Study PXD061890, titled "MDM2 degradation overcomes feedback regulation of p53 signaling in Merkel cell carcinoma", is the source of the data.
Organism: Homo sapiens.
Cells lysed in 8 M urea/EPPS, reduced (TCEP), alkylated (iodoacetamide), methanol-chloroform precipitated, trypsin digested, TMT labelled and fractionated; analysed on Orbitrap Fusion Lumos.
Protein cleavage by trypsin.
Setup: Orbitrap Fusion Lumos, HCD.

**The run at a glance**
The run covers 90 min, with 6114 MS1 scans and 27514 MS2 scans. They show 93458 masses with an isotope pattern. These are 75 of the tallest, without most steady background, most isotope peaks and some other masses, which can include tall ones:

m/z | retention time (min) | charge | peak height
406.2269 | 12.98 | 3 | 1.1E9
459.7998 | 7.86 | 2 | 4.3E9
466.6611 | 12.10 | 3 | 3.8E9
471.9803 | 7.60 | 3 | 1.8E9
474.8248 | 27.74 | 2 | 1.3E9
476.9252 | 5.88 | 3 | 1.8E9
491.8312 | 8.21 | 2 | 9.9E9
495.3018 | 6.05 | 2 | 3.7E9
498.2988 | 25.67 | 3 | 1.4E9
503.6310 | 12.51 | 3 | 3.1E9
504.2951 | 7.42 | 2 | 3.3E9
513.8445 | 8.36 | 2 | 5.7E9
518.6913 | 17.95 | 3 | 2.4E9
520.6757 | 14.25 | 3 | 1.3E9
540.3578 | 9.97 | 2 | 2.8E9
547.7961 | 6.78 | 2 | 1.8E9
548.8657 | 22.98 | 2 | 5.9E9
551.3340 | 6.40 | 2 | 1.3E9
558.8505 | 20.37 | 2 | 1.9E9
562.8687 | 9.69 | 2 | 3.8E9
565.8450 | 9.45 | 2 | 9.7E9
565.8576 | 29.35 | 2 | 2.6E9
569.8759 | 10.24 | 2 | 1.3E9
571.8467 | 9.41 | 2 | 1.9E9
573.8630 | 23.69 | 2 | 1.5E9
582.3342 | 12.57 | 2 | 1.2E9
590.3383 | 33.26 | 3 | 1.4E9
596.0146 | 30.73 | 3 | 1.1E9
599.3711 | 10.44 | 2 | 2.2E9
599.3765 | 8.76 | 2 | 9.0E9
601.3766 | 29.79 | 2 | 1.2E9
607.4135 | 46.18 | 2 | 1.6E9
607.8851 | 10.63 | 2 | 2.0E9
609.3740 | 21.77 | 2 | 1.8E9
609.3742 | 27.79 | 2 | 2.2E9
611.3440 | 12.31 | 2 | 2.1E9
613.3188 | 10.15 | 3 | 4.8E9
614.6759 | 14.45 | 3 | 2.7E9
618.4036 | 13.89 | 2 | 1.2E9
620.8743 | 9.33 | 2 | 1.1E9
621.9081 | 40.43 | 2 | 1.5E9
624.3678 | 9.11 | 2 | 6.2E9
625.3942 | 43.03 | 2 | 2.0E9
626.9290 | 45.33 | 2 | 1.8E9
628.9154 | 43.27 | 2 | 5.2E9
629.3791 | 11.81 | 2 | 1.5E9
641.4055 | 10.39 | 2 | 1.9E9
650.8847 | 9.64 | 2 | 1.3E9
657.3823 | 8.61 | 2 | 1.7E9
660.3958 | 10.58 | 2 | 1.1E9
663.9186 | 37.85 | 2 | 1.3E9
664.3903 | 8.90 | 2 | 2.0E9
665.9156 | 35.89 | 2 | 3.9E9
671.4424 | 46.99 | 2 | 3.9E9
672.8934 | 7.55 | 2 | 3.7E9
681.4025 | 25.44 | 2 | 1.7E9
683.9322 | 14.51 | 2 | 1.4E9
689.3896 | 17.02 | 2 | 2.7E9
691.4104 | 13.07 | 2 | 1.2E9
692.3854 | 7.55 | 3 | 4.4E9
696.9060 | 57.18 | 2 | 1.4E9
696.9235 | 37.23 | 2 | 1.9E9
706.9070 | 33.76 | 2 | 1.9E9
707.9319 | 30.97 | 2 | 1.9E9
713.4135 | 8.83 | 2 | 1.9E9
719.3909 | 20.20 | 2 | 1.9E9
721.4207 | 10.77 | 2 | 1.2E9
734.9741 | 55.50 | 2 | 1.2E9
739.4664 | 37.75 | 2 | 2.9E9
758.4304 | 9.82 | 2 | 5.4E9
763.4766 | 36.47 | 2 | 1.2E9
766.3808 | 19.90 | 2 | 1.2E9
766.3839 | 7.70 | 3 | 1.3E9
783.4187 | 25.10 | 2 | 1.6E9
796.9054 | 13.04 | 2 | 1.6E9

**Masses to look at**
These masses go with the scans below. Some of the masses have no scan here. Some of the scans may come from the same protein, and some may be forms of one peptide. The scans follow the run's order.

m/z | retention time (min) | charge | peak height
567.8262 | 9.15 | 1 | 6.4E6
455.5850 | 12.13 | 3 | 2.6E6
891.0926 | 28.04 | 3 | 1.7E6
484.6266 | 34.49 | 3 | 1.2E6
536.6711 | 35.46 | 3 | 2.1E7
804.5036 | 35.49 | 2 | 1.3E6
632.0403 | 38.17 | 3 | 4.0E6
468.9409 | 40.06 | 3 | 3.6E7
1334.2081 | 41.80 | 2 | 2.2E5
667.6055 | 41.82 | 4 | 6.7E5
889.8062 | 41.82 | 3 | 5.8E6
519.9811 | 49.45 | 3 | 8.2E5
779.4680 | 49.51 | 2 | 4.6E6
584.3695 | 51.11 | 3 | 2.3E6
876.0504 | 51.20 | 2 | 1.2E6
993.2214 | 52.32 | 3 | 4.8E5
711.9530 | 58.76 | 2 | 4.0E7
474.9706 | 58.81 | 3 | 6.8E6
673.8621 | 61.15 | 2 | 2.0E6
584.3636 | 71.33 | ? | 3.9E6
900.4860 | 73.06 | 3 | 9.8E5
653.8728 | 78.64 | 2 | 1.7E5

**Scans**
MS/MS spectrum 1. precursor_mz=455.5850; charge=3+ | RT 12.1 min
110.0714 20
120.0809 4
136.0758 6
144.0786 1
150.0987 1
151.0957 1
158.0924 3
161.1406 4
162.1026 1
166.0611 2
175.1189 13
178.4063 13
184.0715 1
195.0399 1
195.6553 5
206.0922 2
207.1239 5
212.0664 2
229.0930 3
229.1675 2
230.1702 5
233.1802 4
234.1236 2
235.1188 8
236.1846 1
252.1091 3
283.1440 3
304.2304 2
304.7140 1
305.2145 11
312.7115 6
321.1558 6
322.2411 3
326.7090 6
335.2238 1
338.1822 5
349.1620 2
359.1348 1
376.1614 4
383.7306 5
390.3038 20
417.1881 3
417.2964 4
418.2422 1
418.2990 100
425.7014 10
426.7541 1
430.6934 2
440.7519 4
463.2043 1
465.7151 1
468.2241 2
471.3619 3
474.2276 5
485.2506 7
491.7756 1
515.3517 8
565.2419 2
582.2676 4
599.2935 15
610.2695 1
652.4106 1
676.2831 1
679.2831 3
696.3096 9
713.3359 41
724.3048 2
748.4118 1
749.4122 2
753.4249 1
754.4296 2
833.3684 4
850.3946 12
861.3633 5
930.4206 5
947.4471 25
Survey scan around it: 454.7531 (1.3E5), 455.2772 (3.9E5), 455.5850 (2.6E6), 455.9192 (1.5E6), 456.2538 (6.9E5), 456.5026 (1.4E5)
Labelled peaks: b1+ at 418.30 | y5+ at 713.34 | y7+ at 947.45 | H immonium at 110.07 | a1+ at 390.30 | y4+ at 599.29 | y1+ at 175.12 | y6+ at 850.39 | whole tag at 305.21 | y6++ at 425.70 | y5-NH3+ at 696.31 | PH internal at 235.12 | b2+ at 515.35 | y3+ at 485.25 | y2-NH3+ at 321.16 | b3++ at 326.71 | Y immonium at 136.08 | PH-CO internal at 207.12 | y2+ at 338.18 | y7-NH3+ at 930.42 | b4++ at 383.73 | y7++ at 474.23 | y6-NH3+ at 833.37 | NNF internal at 376.16 | F immonium at 120.08 | y4-NH3+ at 582.27 | b5++ at 440.75 | NN internal at 229.09 | y1-NH3+ at 158.09 | y6-NH3++ at 417.19 | HN internal at 252.11 | PHN internal at 349.16 | y3-NH3+ at 468.22 | PHNNF internal at 610.27 | b3+ at 652.41 | y7-NH3++ at 465.72 | PHNN internal at 463.20
Candidate: [TMTpro]-IPHNNFYR (0.99)
From: Monoacylglycerol lipase ABHD6 (ABHD6, Q9BV23)

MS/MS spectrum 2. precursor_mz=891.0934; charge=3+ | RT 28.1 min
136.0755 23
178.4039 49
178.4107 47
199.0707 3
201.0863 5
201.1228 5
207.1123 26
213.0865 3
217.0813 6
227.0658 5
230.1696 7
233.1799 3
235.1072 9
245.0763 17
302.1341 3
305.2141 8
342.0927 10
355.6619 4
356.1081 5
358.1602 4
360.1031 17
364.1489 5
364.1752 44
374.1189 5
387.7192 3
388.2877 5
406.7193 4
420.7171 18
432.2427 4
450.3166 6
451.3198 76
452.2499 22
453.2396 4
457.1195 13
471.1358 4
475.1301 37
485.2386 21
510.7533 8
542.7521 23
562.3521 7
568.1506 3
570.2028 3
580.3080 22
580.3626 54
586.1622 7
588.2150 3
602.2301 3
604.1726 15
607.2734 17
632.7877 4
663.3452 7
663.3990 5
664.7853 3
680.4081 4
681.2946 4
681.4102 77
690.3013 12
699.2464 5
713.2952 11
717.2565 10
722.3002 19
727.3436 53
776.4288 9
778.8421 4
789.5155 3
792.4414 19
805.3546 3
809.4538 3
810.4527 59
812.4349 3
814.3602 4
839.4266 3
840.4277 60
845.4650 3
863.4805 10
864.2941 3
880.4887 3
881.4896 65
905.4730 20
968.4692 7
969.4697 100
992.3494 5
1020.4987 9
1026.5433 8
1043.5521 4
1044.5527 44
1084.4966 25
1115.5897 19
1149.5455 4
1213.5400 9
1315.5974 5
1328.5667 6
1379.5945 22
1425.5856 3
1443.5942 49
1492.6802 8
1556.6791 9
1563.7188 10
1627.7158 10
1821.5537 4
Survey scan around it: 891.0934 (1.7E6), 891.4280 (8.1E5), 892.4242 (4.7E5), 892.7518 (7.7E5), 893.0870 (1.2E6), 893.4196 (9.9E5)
Labelled peaks: b5+ at 969.47 | y3+ at 681.41 | y1+ at 451.32 | y5+ at 881.49 | b4+ at 840.43 | y4+ at 810.45 | y2+ at 580.36 | b3+ at 727.34 | b9+ at 1443.59 | y6+ at 1044.55 | DEDD internal at 475.13 | AY-CO internal at 207.11 | b6+ at 1084.50 | Y immonium at 136.08 | b9-CH4SO+ at 1379.59 | b2+ at 580.31 | b1+ at 452.25 | b5-CH4SO+ at 905.47 | y4-H2O+ at 792.44 | y7+ at 1115.59 | ED internal at 245.08 | DED internal at 360.10 | y5-H2O+ at 863.48 | b11+ at 1627.72 | DED-H2O internal at 342.09 | b11-CH4SO+ at 1563.72 | b7+ at 1213.54 | b4-CH4SO+ at 776.43 | b6-CH4SO+ at 1020.50 | AY internal at 235.11 | b10+ at 1556.68 | b10-CH4SO+ at 1492.68 | y6-H2O+ at 1026.54 | whole tag at 305.21 | y2-H2O+ at 562.35 | y9-H2O++ at 663.35 | ED-CO internal at 217.08 | b8+ at 1328.57 | EDE internal at 374.12 | YAE internal at 364.15 | y3-H2O+ at 663.40 | AE internal at 201.09 | ED-H2O internal at 227.07 | EDE-H2O internal at 356.11 | LED internal at 358.16 | b7-CH4SO+ at 1149.55 | y5-H2O++ at 432.24 | a4+ at 812.43 | AET internal at 302.13 | b9-H2O+ at 1425.59
Candidate: [TMTpro]-M[Oxidation]QM[Oxidation]LEDEDDLAYAETEK[TMTpro] (0.99)
From: Cytoplasmic dynein 1 heavy chain 1 (DYNC1H1, Q14204)

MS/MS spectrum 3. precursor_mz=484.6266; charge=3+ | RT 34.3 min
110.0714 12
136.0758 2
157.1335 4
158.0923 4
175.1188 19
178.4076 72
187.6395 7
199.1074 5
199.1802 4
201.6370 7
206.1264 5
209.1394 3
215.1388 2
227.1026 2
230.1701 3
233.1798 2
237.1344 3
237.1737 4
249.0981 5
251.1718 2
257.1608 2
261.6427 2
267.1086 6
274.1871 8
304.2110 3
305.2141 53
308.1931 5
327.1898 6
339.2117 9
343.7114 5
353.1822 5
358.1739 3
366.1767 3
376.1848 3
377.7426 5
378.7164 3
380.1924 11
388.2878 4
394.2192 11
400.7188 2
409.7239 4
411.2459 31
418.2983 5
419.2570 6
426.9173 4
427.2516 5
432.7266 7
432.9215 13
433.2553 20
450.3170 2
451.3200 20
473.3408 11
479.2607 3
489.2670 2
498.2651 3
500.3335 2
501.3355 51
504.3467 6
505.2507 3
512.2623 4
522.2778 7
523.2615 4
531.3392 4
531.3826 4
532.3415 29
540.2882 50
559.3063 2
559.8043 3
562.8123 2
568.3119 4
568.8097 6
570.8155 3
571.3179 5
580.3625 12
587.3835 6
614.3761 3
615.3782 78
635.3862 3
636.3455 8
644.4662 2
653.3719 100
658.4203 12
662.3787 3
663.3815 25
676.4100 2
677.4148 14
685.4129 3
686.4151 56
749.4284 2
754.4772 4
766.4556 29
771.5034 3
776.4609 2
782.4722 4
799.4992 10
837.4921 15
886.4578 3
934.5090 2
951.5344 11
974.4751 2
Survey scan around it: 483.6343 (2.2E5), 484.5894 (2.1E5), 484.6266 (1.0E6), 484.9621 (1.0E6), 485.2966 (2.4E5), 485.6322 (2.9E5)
Labelled peaks: y5+ at 653.37 | b3+ at 615.38 | b4+ at 686.42 | whole tag at 305.21 | b2+ at 501.34 | y4+ at 540.29 | y3+ at 411.25 | y6+ at 766.46 | y1+ at 175.12 | y7+ at 837.49 | H immonium at 110.07 | a4+ at 658.42 | y8+ at 951.53 | a2+ at 473.34 | IEH internal at 380.19 | y3-NH3+ at 394.22 | b5+ at 799.50 | y2+ at 274.19 | y5-NH3+ at 636.35 | y4-H2O+ at 522.28 | EH internal at 267.11 | y5++ at 327.19 | a3+ at 587.38 | AIIE internal at 427.25 | y3++ at 206.13 | EH-H2O internal at 249.10 | y1-NH3+ at 158.09 | y4-NH3+ at 523.26 | b5-NH3+ at 782.47 | EHV internal at 366.18 | HV internal at 237.13 | HV-CO internal at 209.14 | a5+ at 771.50 | IEHV internal at 479.26 | y6-NH3+ at 749.43 | y2-NH3+ at 257.16 | y4-H2O++ at 261.64 | y8-NH3+ at 934.51
Candidate: [TMTpro]-PVNAIIEHVR (0.99)
From: Staphylococcal nuclease domain-containing protein 1 (SND1, Q7KZF4)

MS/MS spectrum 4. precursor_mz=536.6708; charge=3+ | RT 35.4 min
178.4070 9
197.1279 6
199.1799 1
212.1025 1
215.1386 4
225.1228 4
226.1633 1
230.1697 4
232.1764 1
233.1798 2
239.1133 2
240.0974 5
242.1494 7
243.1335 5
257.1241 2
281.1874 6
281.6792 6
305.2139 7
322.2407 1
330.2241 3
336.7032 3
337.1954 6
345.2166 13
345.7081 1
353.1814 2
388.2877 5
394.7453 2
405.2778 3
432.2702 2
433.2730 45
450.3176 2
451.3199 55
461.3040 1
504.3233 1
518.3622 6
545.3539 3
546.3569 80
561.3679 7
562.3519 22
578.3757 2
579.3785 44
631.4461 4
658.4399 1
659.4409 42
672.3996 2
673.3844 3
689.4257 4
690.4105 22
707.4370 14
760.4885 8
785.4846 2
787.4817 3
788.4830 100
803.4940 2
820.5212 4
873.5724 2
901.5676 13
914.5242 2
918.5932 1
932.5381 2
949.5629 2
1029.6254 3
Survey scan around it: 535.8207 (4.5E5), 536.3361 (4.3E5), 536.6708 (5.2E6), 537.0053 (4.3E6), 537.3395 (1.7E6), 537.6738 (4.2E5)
Labelled peaks: b4+ at 788.48 | b2+ at 546.36 | y1+ at 451.32 | b1+ at 433.27 | y2+ at 579.38 | b3+ at 659.44 | y3-NH3+ at 690.41 | y2-NH3+ at 562.35 | y3+ at 707.44 | b5+ at 901.57 | a4+ at 760.49 | whole tag at 305.21 | LQ internal at 242.15 | y2-H2O+ at 561.37 | a2+ at 518.36 | y2-NH3++ at 281.68 | LE internal at 243.13 | a3+ at 631.45 | LE-CO internal at 215.14 | y4+ at 820.52 | y3-H2O+ at 689.43 | LE-H2O internal at 225.12 | a1+ at 405.28 | b6+ at 1029.63 | a5+ at 873.57 | y5+ at 949.56 | QQ internal at 257.12 | y4-NH3+ at 803.49 | y5-NH3+ at 932.54 | y1++ at 226.16 | y3-NH3++ at 345.71
Candidate: [TMTpro]-QLLELQQK[TMTpro] (0.99)
From: Pre-mRNA cleavage complex 2 protein Pcf11 (PCF11, O94913)

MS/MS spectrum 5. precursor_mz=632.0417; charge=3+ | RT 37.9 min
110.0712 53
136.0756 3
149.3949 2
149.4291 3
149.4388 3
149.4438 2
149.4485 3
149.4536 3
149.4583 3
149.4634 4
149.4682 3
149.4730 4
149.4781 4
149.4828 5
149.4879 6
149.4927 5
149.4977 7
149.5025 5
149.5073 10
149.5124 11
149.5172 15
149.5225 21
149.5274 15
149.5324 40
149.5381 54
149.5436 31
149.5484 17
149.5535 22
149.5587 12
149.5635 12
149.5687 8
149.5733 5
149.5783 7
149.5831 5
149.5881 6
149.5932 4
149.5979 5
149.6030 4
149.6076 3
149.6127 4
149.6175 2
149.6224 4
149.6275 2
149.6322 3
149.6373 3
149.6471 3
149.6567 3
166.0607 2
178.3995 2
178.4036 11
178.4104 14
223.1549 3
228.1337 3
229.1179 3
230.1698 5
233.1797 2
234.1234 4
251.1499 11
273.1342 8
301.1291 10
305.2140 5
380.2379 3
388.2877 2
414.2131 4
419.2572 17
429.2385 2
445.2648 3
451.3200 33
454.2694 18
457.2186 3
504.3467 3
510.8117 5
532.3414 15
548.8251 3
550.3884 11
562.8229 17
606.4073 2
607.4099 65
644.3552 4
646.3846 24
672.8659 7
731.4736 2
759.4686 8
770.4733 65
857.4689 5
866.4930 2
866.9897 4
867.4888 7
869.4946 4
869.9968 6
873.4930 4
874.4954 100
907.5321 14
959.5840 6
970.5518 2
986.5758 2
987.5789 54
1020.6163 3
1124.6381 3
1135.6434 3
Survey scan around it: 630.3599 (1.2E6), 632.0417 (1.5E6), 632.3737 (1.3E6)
Labelled peaks: b5+ at 874.50 | y4+ at 770.47 | y3+ at 607.41 | b6+ at 987.58 | H immonium at 110.07 | y1+ at 451.32 | b3+ at 646.38 | y5++ at 454.27 | b7++ at 562.82 | b1+ at 419.26 | b2+ at 532.34 | y5+ at 907.53 | IH internal at 251.15 | y2+ at 550.39 | HY internal at 301.13 | b4+ at 759.47 | HY-CO internal at 273.13 | b9++ at 672.87 | a6+ at 959.58 | b5-NH3+ at 857.47 | whole tag at 305.21 | y6++ at 510.81 | IHY internal at 414.21 | b8++ at 644.36 | b7+ at 1124.64 | a2+ at 504.35 | Y immonium at 136.08 | IH-CO internal at 223.15 | y7+ at 1135.64 | IN internal at 228.13 | HYGV internal at 457.22 | y6+ at 1020.62 | ID internal at 229.12 | b6-NH3+ at 970.55 | a4+ at 731.47
Candidate: [TMTpro]-NINIDIHYGVK[TMTpro] (0.99)
From: Cytoplasmic dynein 1 heavy chain 1 (DYNC1H1, Q14204)

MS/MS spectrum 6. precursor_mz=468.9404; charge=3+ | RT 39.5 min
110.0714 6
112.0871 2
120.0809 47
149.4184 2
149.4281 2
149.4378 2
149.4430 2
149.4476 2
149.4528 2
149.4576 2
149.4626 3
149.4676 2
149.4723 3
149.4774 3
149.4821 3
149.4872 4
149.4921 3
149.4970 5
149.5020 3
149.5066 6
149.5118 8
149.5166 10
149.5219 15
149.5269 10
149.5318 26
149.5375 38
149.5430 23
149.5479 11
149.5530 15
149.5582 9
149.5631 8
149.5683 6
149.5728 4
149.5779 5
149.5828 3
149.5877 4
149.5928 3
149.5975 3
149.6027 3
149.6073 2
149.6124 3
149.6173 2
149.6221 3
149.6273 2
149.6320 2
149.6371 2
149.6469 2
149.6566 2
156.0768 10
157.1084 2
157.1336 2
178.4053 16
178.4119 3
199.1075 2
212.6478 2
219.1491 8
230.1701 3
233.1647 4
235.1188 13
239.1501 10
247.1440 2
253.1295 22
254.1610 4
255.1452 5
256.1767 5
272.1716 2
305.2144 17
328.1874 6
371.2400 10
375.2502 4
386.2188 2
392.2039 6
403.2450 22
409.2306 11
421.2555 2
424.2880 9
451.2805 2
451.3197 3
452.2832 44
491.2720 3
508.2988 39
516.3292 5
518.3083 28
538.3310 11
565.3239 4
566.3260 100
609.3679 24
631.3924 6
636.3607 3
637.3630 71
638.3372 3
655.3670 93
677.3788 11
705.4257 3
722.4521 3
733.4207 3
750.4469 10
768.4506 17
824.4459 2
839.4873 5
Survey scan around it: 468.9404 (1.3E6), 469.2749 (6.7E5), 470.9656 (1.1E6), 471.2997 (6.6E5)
Labelled peaks: b2+ at 566.33 | y5+ at 655.37 | b3+ at 637.36 | F immonium at 120.08 | b1+ at 452.28 | y4+ at 508.30 | a3+ at 609.37 | FVR internal at 403.25 | y2+ at 253.13 | whole tag at 305.21 | y6+ at 768.45 | y2-H2O+ at 235.12 | a2+ at 538.33 | y3+ at 409.23 | y1+ at 156.08 | b4+ at 750.45 | a1+ at 424.29 | FV-CO internal at 219.15 | y3-NH3+ at 392.20 | H immonium at 110.07 | y5++ at 328.19 | LFVR internal at 516.33 | VR internal at 256.18 | y7+ at 839.49 | RP internal at 254.16 | y5-NH3+ at 638.34 | a4+ at 722.45 | b4-NH3+ at 733.42 | y4-NH3+ at 491.27 | FV internal at 247.14 | R-NH3 immonium at 112.09
Candidate: [TMTpro]-FNALFVRPH (0.99)
From: Cytoplasmic dynein 1 heavy chain 1 (DYNC1H1, Q14204)

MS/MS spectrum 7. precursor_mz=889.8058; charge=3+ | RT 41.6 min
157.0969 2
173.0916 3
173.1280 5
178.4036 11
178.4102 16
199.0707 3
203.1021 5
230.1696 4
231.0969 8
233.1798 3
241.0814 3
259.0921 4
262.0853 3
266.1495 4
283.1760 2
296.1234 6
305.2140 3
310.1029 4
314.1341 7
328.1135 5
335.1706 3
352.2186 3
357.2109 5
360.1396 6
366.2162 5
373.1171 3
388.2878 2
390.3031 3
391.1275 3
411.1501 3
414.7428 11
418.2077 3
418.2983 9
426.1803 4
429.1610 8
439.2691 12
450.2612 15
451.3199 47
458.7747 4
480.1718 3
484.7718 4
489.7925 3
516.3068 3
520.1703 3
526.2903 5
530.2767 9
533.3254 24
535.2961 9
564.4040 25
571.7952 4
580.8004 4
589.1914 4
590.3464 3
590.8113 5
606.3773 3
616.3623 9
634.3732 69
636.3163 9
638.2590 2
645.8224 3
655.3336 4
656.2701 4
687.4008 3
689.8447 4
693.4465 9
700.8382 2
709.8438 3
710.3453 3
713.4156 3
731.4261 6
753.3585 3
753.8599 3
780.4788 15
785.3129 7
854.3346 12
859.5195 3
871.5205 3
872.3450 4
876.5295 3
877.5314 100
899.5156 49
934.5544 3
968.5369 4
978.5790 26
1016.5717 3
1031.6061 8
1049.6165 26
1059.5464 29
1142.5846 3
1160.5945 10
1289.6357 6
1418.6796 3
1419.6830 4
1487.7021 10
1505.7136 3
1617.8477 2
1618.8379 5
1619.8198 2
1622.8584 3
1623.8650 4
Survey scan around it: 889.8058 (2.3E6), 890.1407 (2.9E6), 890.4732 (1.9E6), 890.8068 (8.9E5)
Labelled peaks: y5+ at 877.53 | b3+ at 634.37 | b6+ at 899.52 | y1+ at 451.32 | b7+ at 1059.55 | y7+ at 1049.62 | y6+ at 978.58 | y2+ at 564.40 | b2+ at 533.33 | y4+ at 780.48 | y5++ at 439.27 | b8+ at 1160.59 | b11-H2O+ at 1487.70 | y3+ at 693.45 | b3-H2O+ at 616.36 | b1+ at 418.30 | TE internal at 231.10 | y7-H2O+ at 1031.61 | DTP internal at 314.13 | b9+ at 1289.64 | b4+ at 731.43 | DTP-H2O internal at 296.12 | TEE internal at 360.14 | TE-CO internal at 203.10 | PPA internal at 266.15 | PPAC[Carbamidomethyl]TE internal at 656.27 | b10+ iso1 at 1419.68 | EE internal at 259.09 | PPAC[Carbamidomethyl] internal at 426.18 | b11+ at 1505.71 | a6+ at 871.52 | AT internal at 173.09 | y7-H2O++ at 516.31 | whole tag at 305.21 | b4-H2O+ at 713.42 | y5-H2O+ at 859.52 | C[Carbamidomethyl]TE internal at 391.13 | C[Carbamidomethyl]TEE internal at 520.17 | y6++ at 489.79 | C[Carbamidomethyl]TE-H2O internal at 373.12 | b8-H2O+ at 1142.58 | b10+ at 1418.68 | a1+ at 390.30 | a3+ at 606.38 | C[Carbamidomethyl]T internal at 262.09 | EE-H2O internal at 241.08
Candidate: [TMTpro]-IDTPPAC[Carbamidomethyl]TEESIATPSEIK[TMTpro] (0.99)
From: Pre-mRNA cleavage complex 2 protein Pcf11 (PCF11, O94913)

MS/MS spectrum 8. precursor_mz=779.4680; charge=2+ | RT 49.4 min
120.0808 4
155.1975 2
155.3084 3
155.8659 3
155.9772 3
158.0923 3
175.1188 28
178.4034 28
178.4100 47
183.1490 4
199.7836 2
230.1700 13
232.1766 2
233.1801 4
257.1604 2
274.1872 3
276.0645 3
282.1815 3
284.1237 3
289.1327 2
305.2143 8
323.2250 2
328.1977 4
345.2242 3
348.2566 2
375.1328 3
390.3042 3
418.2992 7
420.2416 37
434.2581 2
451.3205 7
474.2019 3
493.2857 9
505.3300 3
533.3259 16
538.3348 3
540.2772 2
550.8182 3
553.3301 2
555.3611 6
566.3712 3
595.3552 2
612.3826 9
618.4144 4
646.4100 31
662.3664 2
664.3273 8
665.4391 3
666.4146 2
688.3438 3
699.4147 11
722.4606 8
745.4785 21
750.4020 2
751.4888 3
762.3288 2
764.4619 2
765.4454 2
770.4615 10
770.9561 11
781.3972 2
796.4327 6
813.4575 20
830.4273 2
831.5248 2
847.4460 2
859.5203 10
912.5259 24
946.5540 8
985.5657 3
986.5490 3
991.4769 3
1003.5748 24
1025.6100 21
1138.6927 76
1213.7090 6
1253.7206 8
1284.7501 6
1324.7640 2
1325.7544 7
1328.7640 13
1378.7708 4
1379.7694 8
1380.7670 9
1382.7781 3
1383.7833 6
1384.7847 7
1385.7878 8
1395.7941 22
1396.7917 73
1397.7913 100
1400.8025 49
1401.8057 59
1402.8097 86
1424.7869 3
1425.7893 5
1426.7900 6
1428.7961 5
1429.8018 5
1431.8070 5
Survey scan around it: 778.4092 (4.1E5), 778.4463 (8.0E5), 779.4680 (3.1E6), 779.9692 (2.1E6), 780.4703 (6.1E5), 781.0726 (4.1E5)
Labelled peaks: y11+ at 1138.69 | b1+ at 420.24 | b3+ at 646.41 | y1+ at 175.12 | y9+ at 912.53 | b7+ at 1003.57 | y10+ at 1025.61 | b4+ at 745.48 | y8+ at 813.46 | b2+ at 533.33 | precursor-NH3++ at 770.96 | y7+ at 699.41 | precursor-H2O++ at 770.46 | b5+ at 859.52 | y6+ at 612.38 | b6+ at 946.55 | whole tag at 305.21 | b10+ at 1284.75 | y8-NH3+ at 796.43 | y5+ at 555.36 | b9+ at 1213.71 | y3-NH3+ at 328.20 | a3+ at 618.41 | b7-NH3+ at 986.55 | b7-H2O+ at 985.57 | y1-NH3+ at 158.09 | y2+ at 274.19 | PLA internal at 282.18 | y3+ at 345.22 | y5-NH3+ at 538.33 | a2+ at 505.33 | y2-NH3+ at 257.16 | a5+ at 831.52 | y6-NH3+ at 595.36
Candidate: [TMTpro]-DLLVNSGPLAVR (0.99)
From: Kinesin-like protein KIF18A (KIF18A, Q8NI77)

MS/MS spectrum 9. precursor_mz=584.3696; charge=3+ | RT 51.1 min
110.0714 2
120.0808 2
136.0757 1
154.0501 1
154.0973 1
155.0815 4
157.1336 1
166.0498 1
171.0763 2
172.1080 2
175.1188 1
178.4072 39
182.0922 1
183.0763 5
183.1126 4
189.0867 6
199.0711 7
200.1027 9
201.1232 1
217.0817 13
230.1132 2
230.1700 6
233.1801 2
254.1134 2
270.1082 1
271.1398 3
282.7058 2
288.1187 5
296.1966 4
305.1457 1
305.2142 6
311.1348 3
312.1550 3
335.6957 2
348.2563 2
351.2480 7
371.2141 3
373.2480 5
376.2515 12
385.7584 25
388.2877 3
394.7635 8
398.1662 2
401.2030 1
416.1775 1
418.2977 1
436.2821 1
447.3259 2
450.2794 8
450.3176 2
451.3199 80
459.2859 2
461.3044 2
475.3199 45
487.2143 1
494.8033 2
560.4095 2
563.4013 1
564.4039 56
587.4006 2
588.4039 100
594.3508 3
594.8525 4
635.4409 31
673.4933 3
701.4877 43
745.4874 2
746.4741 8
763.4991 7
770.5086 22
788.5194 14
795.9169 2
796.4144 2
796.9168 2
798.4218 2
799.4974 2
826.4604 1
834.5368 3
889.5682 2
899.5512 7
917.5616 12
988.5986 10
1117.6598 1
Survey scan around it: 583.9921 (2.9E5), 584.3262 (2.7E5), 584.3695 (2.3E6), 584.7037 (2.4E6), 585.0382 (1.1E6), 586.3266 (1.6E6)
Labelled peaks: b3+ at 588.40 | y1+ at 451.32 | y2+ at 564.40 | b2+ at 475.32 | b4+ at 701.49 | y3+ at 635.44 | b5-H2O+ at 770.51 | b5+ at 788.52 | SE internal at 217.08 | b6+ at 917.56 | b1+ at 376.25 | b7+ at 988.60 | AQ internal at 200.10 | y4-NH3+ at 746.47 | SE-H2O internal at 199.07 | b6-H2O+ at 899.55 | y4+ at 763.50 | SE-CO internal at 189.09 | whole tag at 305.21 | SEA internal at 288.12 | IS-H2O internal at 183.11 | y5+ at 834.54 | a4+ at 673.49 | AQA internal at 271.14 | a3+ at 560.41 | a2+ at 447.33 | y10+++ at 459.29 | y2++ at 282.71 | a1+ at 348.26 | y4-H2O+ at 745.49 | AQ-CO internal at 172.11 | a6+ at 889.57 | SEAQ internal at 416.18 | IS internal at 201.12 | SEA-H2O internal at 270.11 | ISEA internal at 401.20
Candidate: [TMTpro]-AVLISEAQAIK[TMTpro] (0.99)
From: Cytoplasmic dynein 1 heavy chain 1 (DYNC1H1, Q14204)

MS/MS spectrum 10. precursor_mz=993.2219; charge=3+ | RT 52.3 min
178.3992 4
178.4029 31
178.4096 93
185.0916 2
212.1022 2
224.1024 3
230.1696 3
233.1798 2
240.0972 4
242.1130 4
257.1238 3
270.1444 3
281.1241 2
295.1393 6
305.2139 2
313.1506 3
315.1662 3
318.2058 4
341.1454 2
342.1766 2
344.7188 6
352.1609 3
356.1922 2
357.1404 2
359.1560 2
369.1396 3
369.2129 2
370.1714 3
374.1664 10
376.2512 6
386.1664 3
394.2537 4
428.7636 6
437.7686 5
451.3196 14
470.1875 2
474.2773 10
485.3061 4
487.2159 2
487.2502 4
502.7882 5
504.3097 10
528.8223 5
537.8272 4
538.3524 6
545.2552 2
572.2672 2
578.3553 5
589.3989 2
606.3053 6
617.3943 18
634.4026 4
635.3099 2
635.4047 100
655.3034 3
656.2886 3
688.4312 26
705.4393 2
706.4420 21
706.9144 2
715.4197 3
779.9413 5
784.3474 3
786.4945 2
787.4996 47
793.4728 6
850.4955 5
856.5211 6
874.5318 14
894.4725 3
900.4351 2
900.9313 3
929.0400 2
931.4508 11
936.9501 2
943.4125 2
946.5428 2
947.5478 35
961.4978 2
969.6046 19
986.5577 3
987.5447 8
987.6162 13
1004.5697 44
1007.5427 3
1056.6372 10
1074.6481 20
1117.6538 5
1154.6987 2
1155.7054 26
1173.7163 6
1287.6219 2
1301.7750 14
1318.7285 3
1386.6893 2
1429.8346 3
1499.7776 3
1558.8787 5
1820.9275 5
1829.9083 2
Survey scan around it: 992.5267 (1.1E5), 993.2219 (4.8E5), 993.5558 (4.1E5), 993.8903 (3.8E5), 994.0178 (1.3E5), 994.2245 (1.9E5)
Labelled peaks: y3+ at 635.40 | b5+ at 787.50 | y8+ at 1004.57 | y7+ at 947.55 | b4+ at 688.43 | b9-H2O+ at 1155.71 | y4+ at 706.44 | b8+ at 1074.65 | b7-H2O+ at 969.60 | b3+ at 617.39 | y1+ at 451.32 | b6+ at 874.53 | b10+ at 1301.78 | b7+ at 987.62 | y7++ at 474.28 | b8-H2O+ at 1056.64 | b2+ at 504.31 | precursor-NH3+++ at 987.54 | b6-H2O+ at 856.52 | y5+ at 793.47 | y4-H2O++ at 344.72 | b1+ at 376.25 | y2+ at 538.35 | b9+ at 1173.72 | y8++ at 502.79 | y6+ at 850.50 | b12+ at 1558.88 | y9+ at 1117.65 | PGS internal at 242.11 | y3++ at 318.21 | y8-H2O+ at 986.56 | QQ internal at 257.12 | b11+ at 1429.83 | PGS-H2O internal at 224.10 | y11+ at 1318.73 | PGSA internal at 313.15 | SVQ internal at 315.17 | QQE internal at 386.17 | whole tag at 305.21 | VQQ internal at 356.19 | PS internal at 185.09 | GPG internal at 212.10 | QET-H2O internal at 341.15 | QET internal at 359.16 | a3+ at 589.40 | QQET internal at 487.22
Candidate: [TMTpro]-AQLAVSLSVQQETSNLGPGSAPSK[TMTpro] (0.99)
From: Pre-mRNA cleavage complex 2 protein Pcf11 (PCF11, O94913)

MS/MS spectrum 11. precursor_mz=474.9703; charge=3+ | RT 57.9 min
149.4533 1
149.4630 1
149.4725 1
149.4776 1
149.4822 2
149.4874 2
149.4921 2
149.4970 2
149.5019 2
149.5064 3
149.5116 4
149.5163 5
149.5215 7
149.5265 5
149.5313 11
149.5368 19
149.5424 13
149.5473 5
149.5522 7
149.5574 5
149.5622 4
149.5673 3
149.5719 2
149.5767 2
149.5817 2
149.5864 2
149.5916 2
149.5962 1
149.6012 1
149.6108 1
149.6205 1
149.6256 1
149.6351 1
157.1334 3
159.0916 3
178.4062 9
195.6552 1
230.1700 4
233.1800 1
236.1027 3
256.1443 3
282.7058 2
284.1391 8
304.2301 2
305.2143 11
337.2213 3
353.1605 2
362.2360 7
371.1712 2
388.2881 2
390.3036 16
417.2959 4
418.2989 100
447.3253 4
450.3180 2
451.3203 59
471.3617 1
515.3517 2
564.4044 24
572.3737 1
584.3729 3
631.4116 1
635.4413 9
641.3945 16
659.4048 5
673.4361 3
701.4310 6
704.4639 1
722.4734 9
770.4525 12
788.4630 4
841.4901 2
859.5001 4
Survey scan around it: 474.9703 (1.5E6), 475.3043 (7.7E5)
Labelled peaks: b1+ at 418.30 | y1+ at 451.32 | y2+ at 564.40 | a1+ at 390.30 | b4-H2O+ at 770.45 | whole tag at 305.21 | y3+ at 635.44 | y4+ at 722.47 | PW internal at 284.14 | b3+ at 701.43 | b4+ at 788.46 | b5+ at 859.50 | W immonium at 159.09 | PW-CO internal at 256.14 | a3+ at 673.44 | b2+ at 515.35 | y2++ at 282.71 | PWS internal at 371.17 | PWS-H2O internal at 353.16 | b5-H2O+ at 841.49 | y4-H2O+ at 704.46
Candidate: [TMTpro]-IPWSALK[TMTpro] (0.99)
From: Cytoplasmic dynein 1 heavy chain 1 (DYNC1H1, Q14204)

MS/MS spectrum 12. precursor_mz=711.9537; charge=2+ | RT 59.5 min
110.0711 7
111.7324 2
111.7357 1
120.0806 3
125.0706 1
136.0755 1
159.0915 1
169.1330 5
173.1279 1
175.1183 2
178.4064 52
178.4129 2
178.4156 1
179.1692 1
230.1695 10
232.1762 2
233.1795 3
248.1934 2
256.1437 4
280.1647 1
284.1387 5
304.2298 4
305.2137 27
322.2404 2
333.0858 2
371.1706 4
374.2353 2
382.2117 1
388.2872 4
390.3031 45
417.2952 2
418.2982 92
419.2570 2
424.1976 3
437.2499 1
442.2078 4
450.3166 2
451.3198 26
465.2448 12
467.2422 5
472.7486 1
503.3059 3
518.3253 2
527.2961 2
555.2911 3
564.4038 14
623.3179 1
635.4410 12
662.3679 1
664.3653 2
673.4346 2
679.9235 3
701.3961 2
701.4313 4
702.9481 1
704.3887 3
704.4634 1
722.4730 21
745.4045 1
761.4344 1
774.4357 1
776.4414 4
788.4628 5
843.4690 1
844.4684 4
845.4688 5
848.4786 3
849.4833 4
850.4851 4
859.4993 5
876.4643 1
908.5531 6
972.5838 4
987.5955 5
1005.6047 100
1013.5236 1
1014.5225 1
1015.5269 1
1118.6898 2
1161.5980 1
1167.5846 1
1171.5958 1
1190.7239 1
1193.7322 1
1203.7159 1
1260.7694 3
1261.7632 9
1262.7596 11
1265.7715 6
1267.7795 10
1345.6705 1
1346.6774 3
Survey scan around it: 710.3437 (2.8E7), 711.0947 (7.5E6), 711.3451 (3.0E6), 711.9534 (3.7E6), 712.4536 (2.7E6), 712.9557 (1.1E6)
The same neutral mass as scan 11, in a different charge state, but 2 min later. Recurring here: that scan's b1+, b3+, b4+, b5+, y1+, y2+, y3+ and y4+.
Labelled peaks: y6+ at 1005.60 | b1+ at 418.30 | a1+ at 390.30 | whole tag at 305.21 | y1+ at 451.32 | y4+ at 722.47 | y2+ at 564.40 | y3+ at 635.44 | y5+ at 908.55 | y6-H2O+ at 987.60 | b5+ at 859.50 | PW internal at 284.14 | b4+ at 788.46 | PWSA internal at 442.21 | b6+ at 972.58 | PWS internal at 371.17 | b3+ at 701.43 | PW-CO internal at 256.14 | y6++ at 503.31 | PWSAL internal at 555.29 | a3+ at 673.43 | y4-H2O+ at 704.46 | precursor-H2O++ at 702.95 | W immonium at 159.09
Candidate: [TMTpro]-IPWSALK[TMTpro] (0.99)
From: Cytoplasmic dynein 1 heavy chain 1 (DYNC1H1, Q14204)

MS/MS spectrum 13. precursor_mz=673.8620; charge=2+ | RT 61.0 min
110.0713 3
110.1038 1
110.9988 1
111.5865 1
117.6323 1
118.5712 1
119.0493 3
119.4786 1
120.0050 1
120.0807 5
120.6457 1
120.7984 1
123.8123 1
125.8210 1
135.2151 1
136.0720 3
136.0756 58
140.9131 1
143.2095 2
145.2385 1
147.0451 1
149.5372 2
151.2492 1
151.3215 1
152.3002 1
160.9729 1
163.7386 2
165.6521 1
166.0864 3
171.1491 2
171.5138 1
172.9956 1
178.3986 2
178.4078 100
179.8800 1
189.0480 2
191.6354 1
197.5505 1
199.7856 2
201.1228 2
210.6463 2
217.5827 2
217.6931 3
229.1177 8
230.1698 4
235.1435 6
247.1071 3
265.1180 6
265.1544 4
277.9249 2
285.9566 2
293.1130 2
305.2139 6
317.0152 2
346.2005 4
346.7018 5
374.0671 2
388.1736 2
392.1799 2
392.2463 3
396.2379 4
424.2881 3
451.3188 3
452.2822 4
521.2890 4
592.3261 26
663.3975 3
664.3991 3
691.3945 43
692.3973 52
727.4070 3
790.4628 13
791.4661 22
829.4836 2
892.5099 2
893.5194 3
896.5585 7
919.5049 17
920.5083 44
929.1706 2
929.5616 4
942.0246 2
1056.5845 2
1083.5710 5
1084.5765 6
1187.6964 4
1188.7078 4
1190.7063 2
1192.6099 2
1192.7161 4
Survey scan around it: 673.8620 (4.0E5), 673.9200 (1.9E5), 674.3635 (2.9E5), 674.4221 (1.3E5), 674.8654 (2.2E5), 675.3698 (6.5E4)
Labelled peaks: Y immonium at 136.08 | b4+ at 691.39 | b3+ at 592.33 | b6+ at 919.50 | b5+ at 790.46 | whole tag at 305.21 | F immonium at 120.08 | y2+ at 265.15 | b2+ at 521.29 | y1+ at 166.09 | b1+ at 392.25 | a4+ at 663.40 | VEY internal at 392.18
Candidate: [TMTpro]-SEAVVEYVF (0.99)
From: Staphylococcal nuclease domain-containing protein 1 (SND1, Q7KZF4)

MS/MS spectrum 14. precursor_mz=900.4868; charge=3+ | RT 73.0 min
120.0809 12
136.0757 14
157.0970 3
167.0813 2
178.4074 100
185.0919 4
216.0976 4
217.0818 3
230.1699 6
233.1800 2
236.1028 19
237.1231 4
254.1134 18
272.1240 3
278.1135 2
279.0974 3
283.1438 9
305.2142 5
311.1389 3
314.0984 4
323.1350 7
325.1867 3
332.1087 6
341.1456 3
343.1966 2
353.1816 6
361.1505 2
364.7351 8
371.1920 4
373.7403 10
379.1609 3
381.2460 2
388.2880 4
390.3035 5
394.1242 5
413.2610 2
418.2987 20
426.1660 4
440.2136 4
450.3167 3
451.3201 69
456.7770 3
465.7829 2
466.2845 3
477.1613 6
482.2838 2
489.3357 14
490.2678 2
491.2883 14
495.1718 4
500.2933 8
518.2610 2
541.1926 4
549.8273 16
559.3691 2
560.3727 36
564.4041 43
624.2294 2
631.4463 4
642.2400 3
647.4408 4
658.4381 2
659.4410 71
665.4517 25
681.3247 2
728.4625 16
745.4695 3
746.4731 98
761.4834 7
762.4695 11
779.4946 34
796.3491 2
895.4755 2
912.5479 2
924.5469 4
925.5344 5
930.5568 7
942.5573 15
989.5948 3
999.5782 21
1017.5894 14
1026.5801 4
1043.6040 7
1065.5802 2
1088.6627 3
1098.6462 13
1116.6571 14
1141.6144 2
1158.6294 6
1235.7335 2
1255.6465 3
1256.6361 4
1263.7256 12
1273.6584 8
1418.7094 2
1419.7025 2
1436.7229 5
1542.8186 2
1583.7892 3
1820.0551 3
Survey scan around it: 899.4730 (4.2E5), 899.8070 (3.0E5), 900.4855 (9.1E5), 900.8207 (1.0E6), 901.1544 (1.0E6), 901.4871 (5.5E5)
Labelled peaks: b5+ at 746.47 | b4+ at 659.44 | y1+ at 451.32 | y2+ at 564.40 | b3+ at 560.37 | y4+ at 779.49 | y3+ at 665.45 | b8-H2O+ at 999.58 | b1+ at 418.30 | SPS-H2O internal at 254.11 | b5-H2O+ at 728.46 | y5+ at 942.56 | b2+ at 489.34 | b9+ at 1116.66 | Y immonium at 136.08 | b8+ at 1017.59 | b9-H2O+ at 1098.65 | b10+ at 1263.73 | F immonium at 120.08 | y4-NH3+ at 762.47 | FY-CO internal at 283.14 | y8+ at 1273.66 | y4-H2O+ at 761.48 | b7+ at 930.56 | y6+ at 1043.60 | DDT internal at 332.11 | y7+ at 1158.63 | whole tag at 305.21 | YDD internal at 394.12 | y9+ at 1436.72 | a1+ at 390.30 | y5-NH3+ at 925.53 | FYD internal at 426.17 | y8-NH3+ at 1256.64 | NT internal at 216.10 | SP internal at 185.09 | YDDT internal at 495.17 | a4+ at 631.45 | y5-H2O+ at 924.55 | y6-NH3+ at 1026.58 | FYDD internal at 541.19 | DDT-H2O internal at 314.10 | y3-H2O+ at 647.44 | VSPS internal at 371.19 | SPS internal at 272.12 | a9+ at 1088.66 | DT internal at 217.08 | a8+ at 989.59 | TYN internal at 379.16 | SP-CO internal at 157.10 | YD internal at 279.10 | y10+ at 1583.79 | y8-H2O+ at 1255.65 | FY internal at 311.14 | y9-NH3+ at 1419.70 | PSSVF internal at 518.26 | SP-H2O internal at 167.08 | PSSVFY internal at 681.32 | y9-H2O+ at 1418.71 | y4-H2O++ at 381.25 | YN internal at 278.11 | b7-H2O+ at 912.55 | TYN-H2O internal at 361.15 | a10+ at 1235.73 | y7-NH3+ at 1141.61
Candidate: [TMTpro]-IAAVSPSSVFYDDTYNTLK[TMTpro] (0.99)
From: Kinesin-like protein KIF18A (KIF18A, Q8NI77)

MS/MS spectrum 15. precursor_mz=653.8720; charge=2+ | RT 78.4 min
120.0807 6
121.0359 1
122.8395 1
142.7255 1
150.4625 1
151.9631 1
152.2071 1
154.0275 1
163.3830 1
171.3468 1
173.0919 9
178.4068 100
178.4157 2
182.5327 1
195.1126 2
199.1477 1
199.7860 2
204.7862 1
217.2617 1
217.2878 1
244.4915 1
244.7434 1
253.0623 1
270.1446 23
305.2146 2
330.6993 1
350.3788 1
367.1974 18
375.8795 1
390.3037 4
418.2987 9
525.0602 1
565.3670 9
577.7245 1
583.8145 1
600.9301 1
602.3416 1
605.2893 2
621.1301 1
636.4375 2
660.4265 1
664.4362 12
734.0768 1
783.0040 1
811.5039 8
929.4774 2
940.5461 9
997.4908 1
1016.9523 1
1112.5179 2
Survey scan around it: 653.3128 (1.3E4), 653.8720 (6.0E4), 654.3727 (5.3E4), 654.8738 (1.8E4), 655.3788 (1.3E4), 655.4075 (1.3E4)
Labelled peaks: y3+ at 270.14 | y4+ at 367.20 | b3+ at 664.44 | b5+ at 940.55 | b1+ at 418.30 | y2+ at 173.09 | b2+ at 565.37 | b4+ at 811.50 | F immonium at 120.08 | a1+ at 390.30 | a3+ at 636.44 | whole tag at 305.21 | PP internal at 195.11
Candidate: [TMTpro]-IFVFEPPPG (0.99)
From: Cytoplasmic dynein 1 heavy chain 1 (DYNC1H1, Q14204)

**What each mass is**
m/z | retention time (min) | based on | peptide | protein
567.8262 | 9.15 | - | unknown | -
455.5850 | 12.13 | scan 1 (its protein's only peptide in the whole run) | [TMTpro]-IPHNNFYR | ABHD6 (rests on one peptide)
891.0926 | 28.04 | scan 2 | [TMTpro]-M[Oxidation]QM[Oxidation]LEDEDDLAYAETEK[TMTpro] | DYNC1H1
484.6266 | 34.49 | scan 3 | [TMTpro]-PVNAIIEHVR | SND1
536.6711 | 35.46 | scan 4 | [TMTpro]-QLLELQQK[TMTpro] | PCF11
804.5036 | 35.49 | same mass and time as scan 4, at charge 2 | [TMTpro]-QLLELQQK[TMTpro] | PCF11
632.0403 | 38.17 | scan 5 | [TMTpro]-NINIDIHYGVK[TMTpro] | DYNC1H1
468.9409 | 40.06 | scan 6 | [TMTpro]-FNALFVRPH | DYNC1H1
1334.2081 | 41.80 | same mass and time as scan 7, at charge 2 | [TMTpro]-IDTPPAC[Carbamidomethyl]TEESIATPSEIK[TMTpro] | PCF11
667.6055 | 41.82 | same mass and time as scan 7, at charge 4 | [TMTpro]-IDTPPAC[Carbamidomethyl]TEESIATPSEIK[TMTpro] | PCF11
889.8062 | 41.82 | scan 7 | [TMTpro]-IDTPPAC[Carbamidomethyl]TEESIATPSEIK[TMTpro] | PCF11
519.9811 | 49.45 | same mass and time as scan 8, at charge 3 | [TMTpro]-DLLVNSGPLAVR | KIF18A
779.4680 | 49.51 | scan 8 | [TMTpro]-DLLVNSGPLAVR | KIF18A
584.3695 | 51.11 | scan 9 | [TMTpro]-AVLISEAQAIK[TMTpro] | DYNC1H1
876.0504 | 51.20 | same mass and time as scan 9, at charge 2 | [TMTpro]-AVLISEAQAIK[TMTpro] | DYNC1H1
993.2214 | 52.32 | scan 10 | [TMTpro]-AQLAVSLSVQQETSNLGPGSAPSK[TMTpro] | PCF11
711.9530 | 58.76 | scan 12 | [TMTpro]-IPWSALK[TMTpro] | DYNC1H1
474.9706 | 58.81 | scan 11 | [TMTpro]-IPWSALK[TMTpro] | DYNC1H1
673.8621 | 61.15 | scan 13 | [TMTpro]-SEAVVEYVF | SND1
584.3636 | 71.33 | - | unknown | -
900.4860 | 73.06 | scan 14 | [TMTpro]-IAAVSPSSVFYDDTYNTLK[TMTpro] | KIF18A
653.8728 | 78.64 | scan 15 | [TMTpro]-IFVFEPPPG | DYNC1H1

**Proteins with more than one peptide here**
- Scans 2, 5, 6, 9, 11, 12 and 15: 6 peptides of Cytoplasmic dynein 1 heavy chain 1 (DYNC1H1, Q14204). These scans cover residues 102-112, 588-596, 3452-3462, 4144-4152, 4238-4244 and 4346-4362 of its 4646 residues.
- Scans 3 and 13: 2 peptides of Staphylococcal nuclease domain-containing protein 1 (SND1, Q7KZF4). These scans cover residues 194-203 and 527-535 of its 910 residues.
- Scans 4, 7 and 10: 3 peptides of Pre-mRNA cleavage complex 2 protein Pcf11 (PCF11, O94913). These scans cover residues 214-221, 232-255 and 1528-1546 of its 1555 residues.
- Scans 8 and 14: 2 peptides of Kinesin-like protein KIF18A (KIF18A, Q8NI77). These scans cover residues 169-180 and 329-347 of its 898 residues.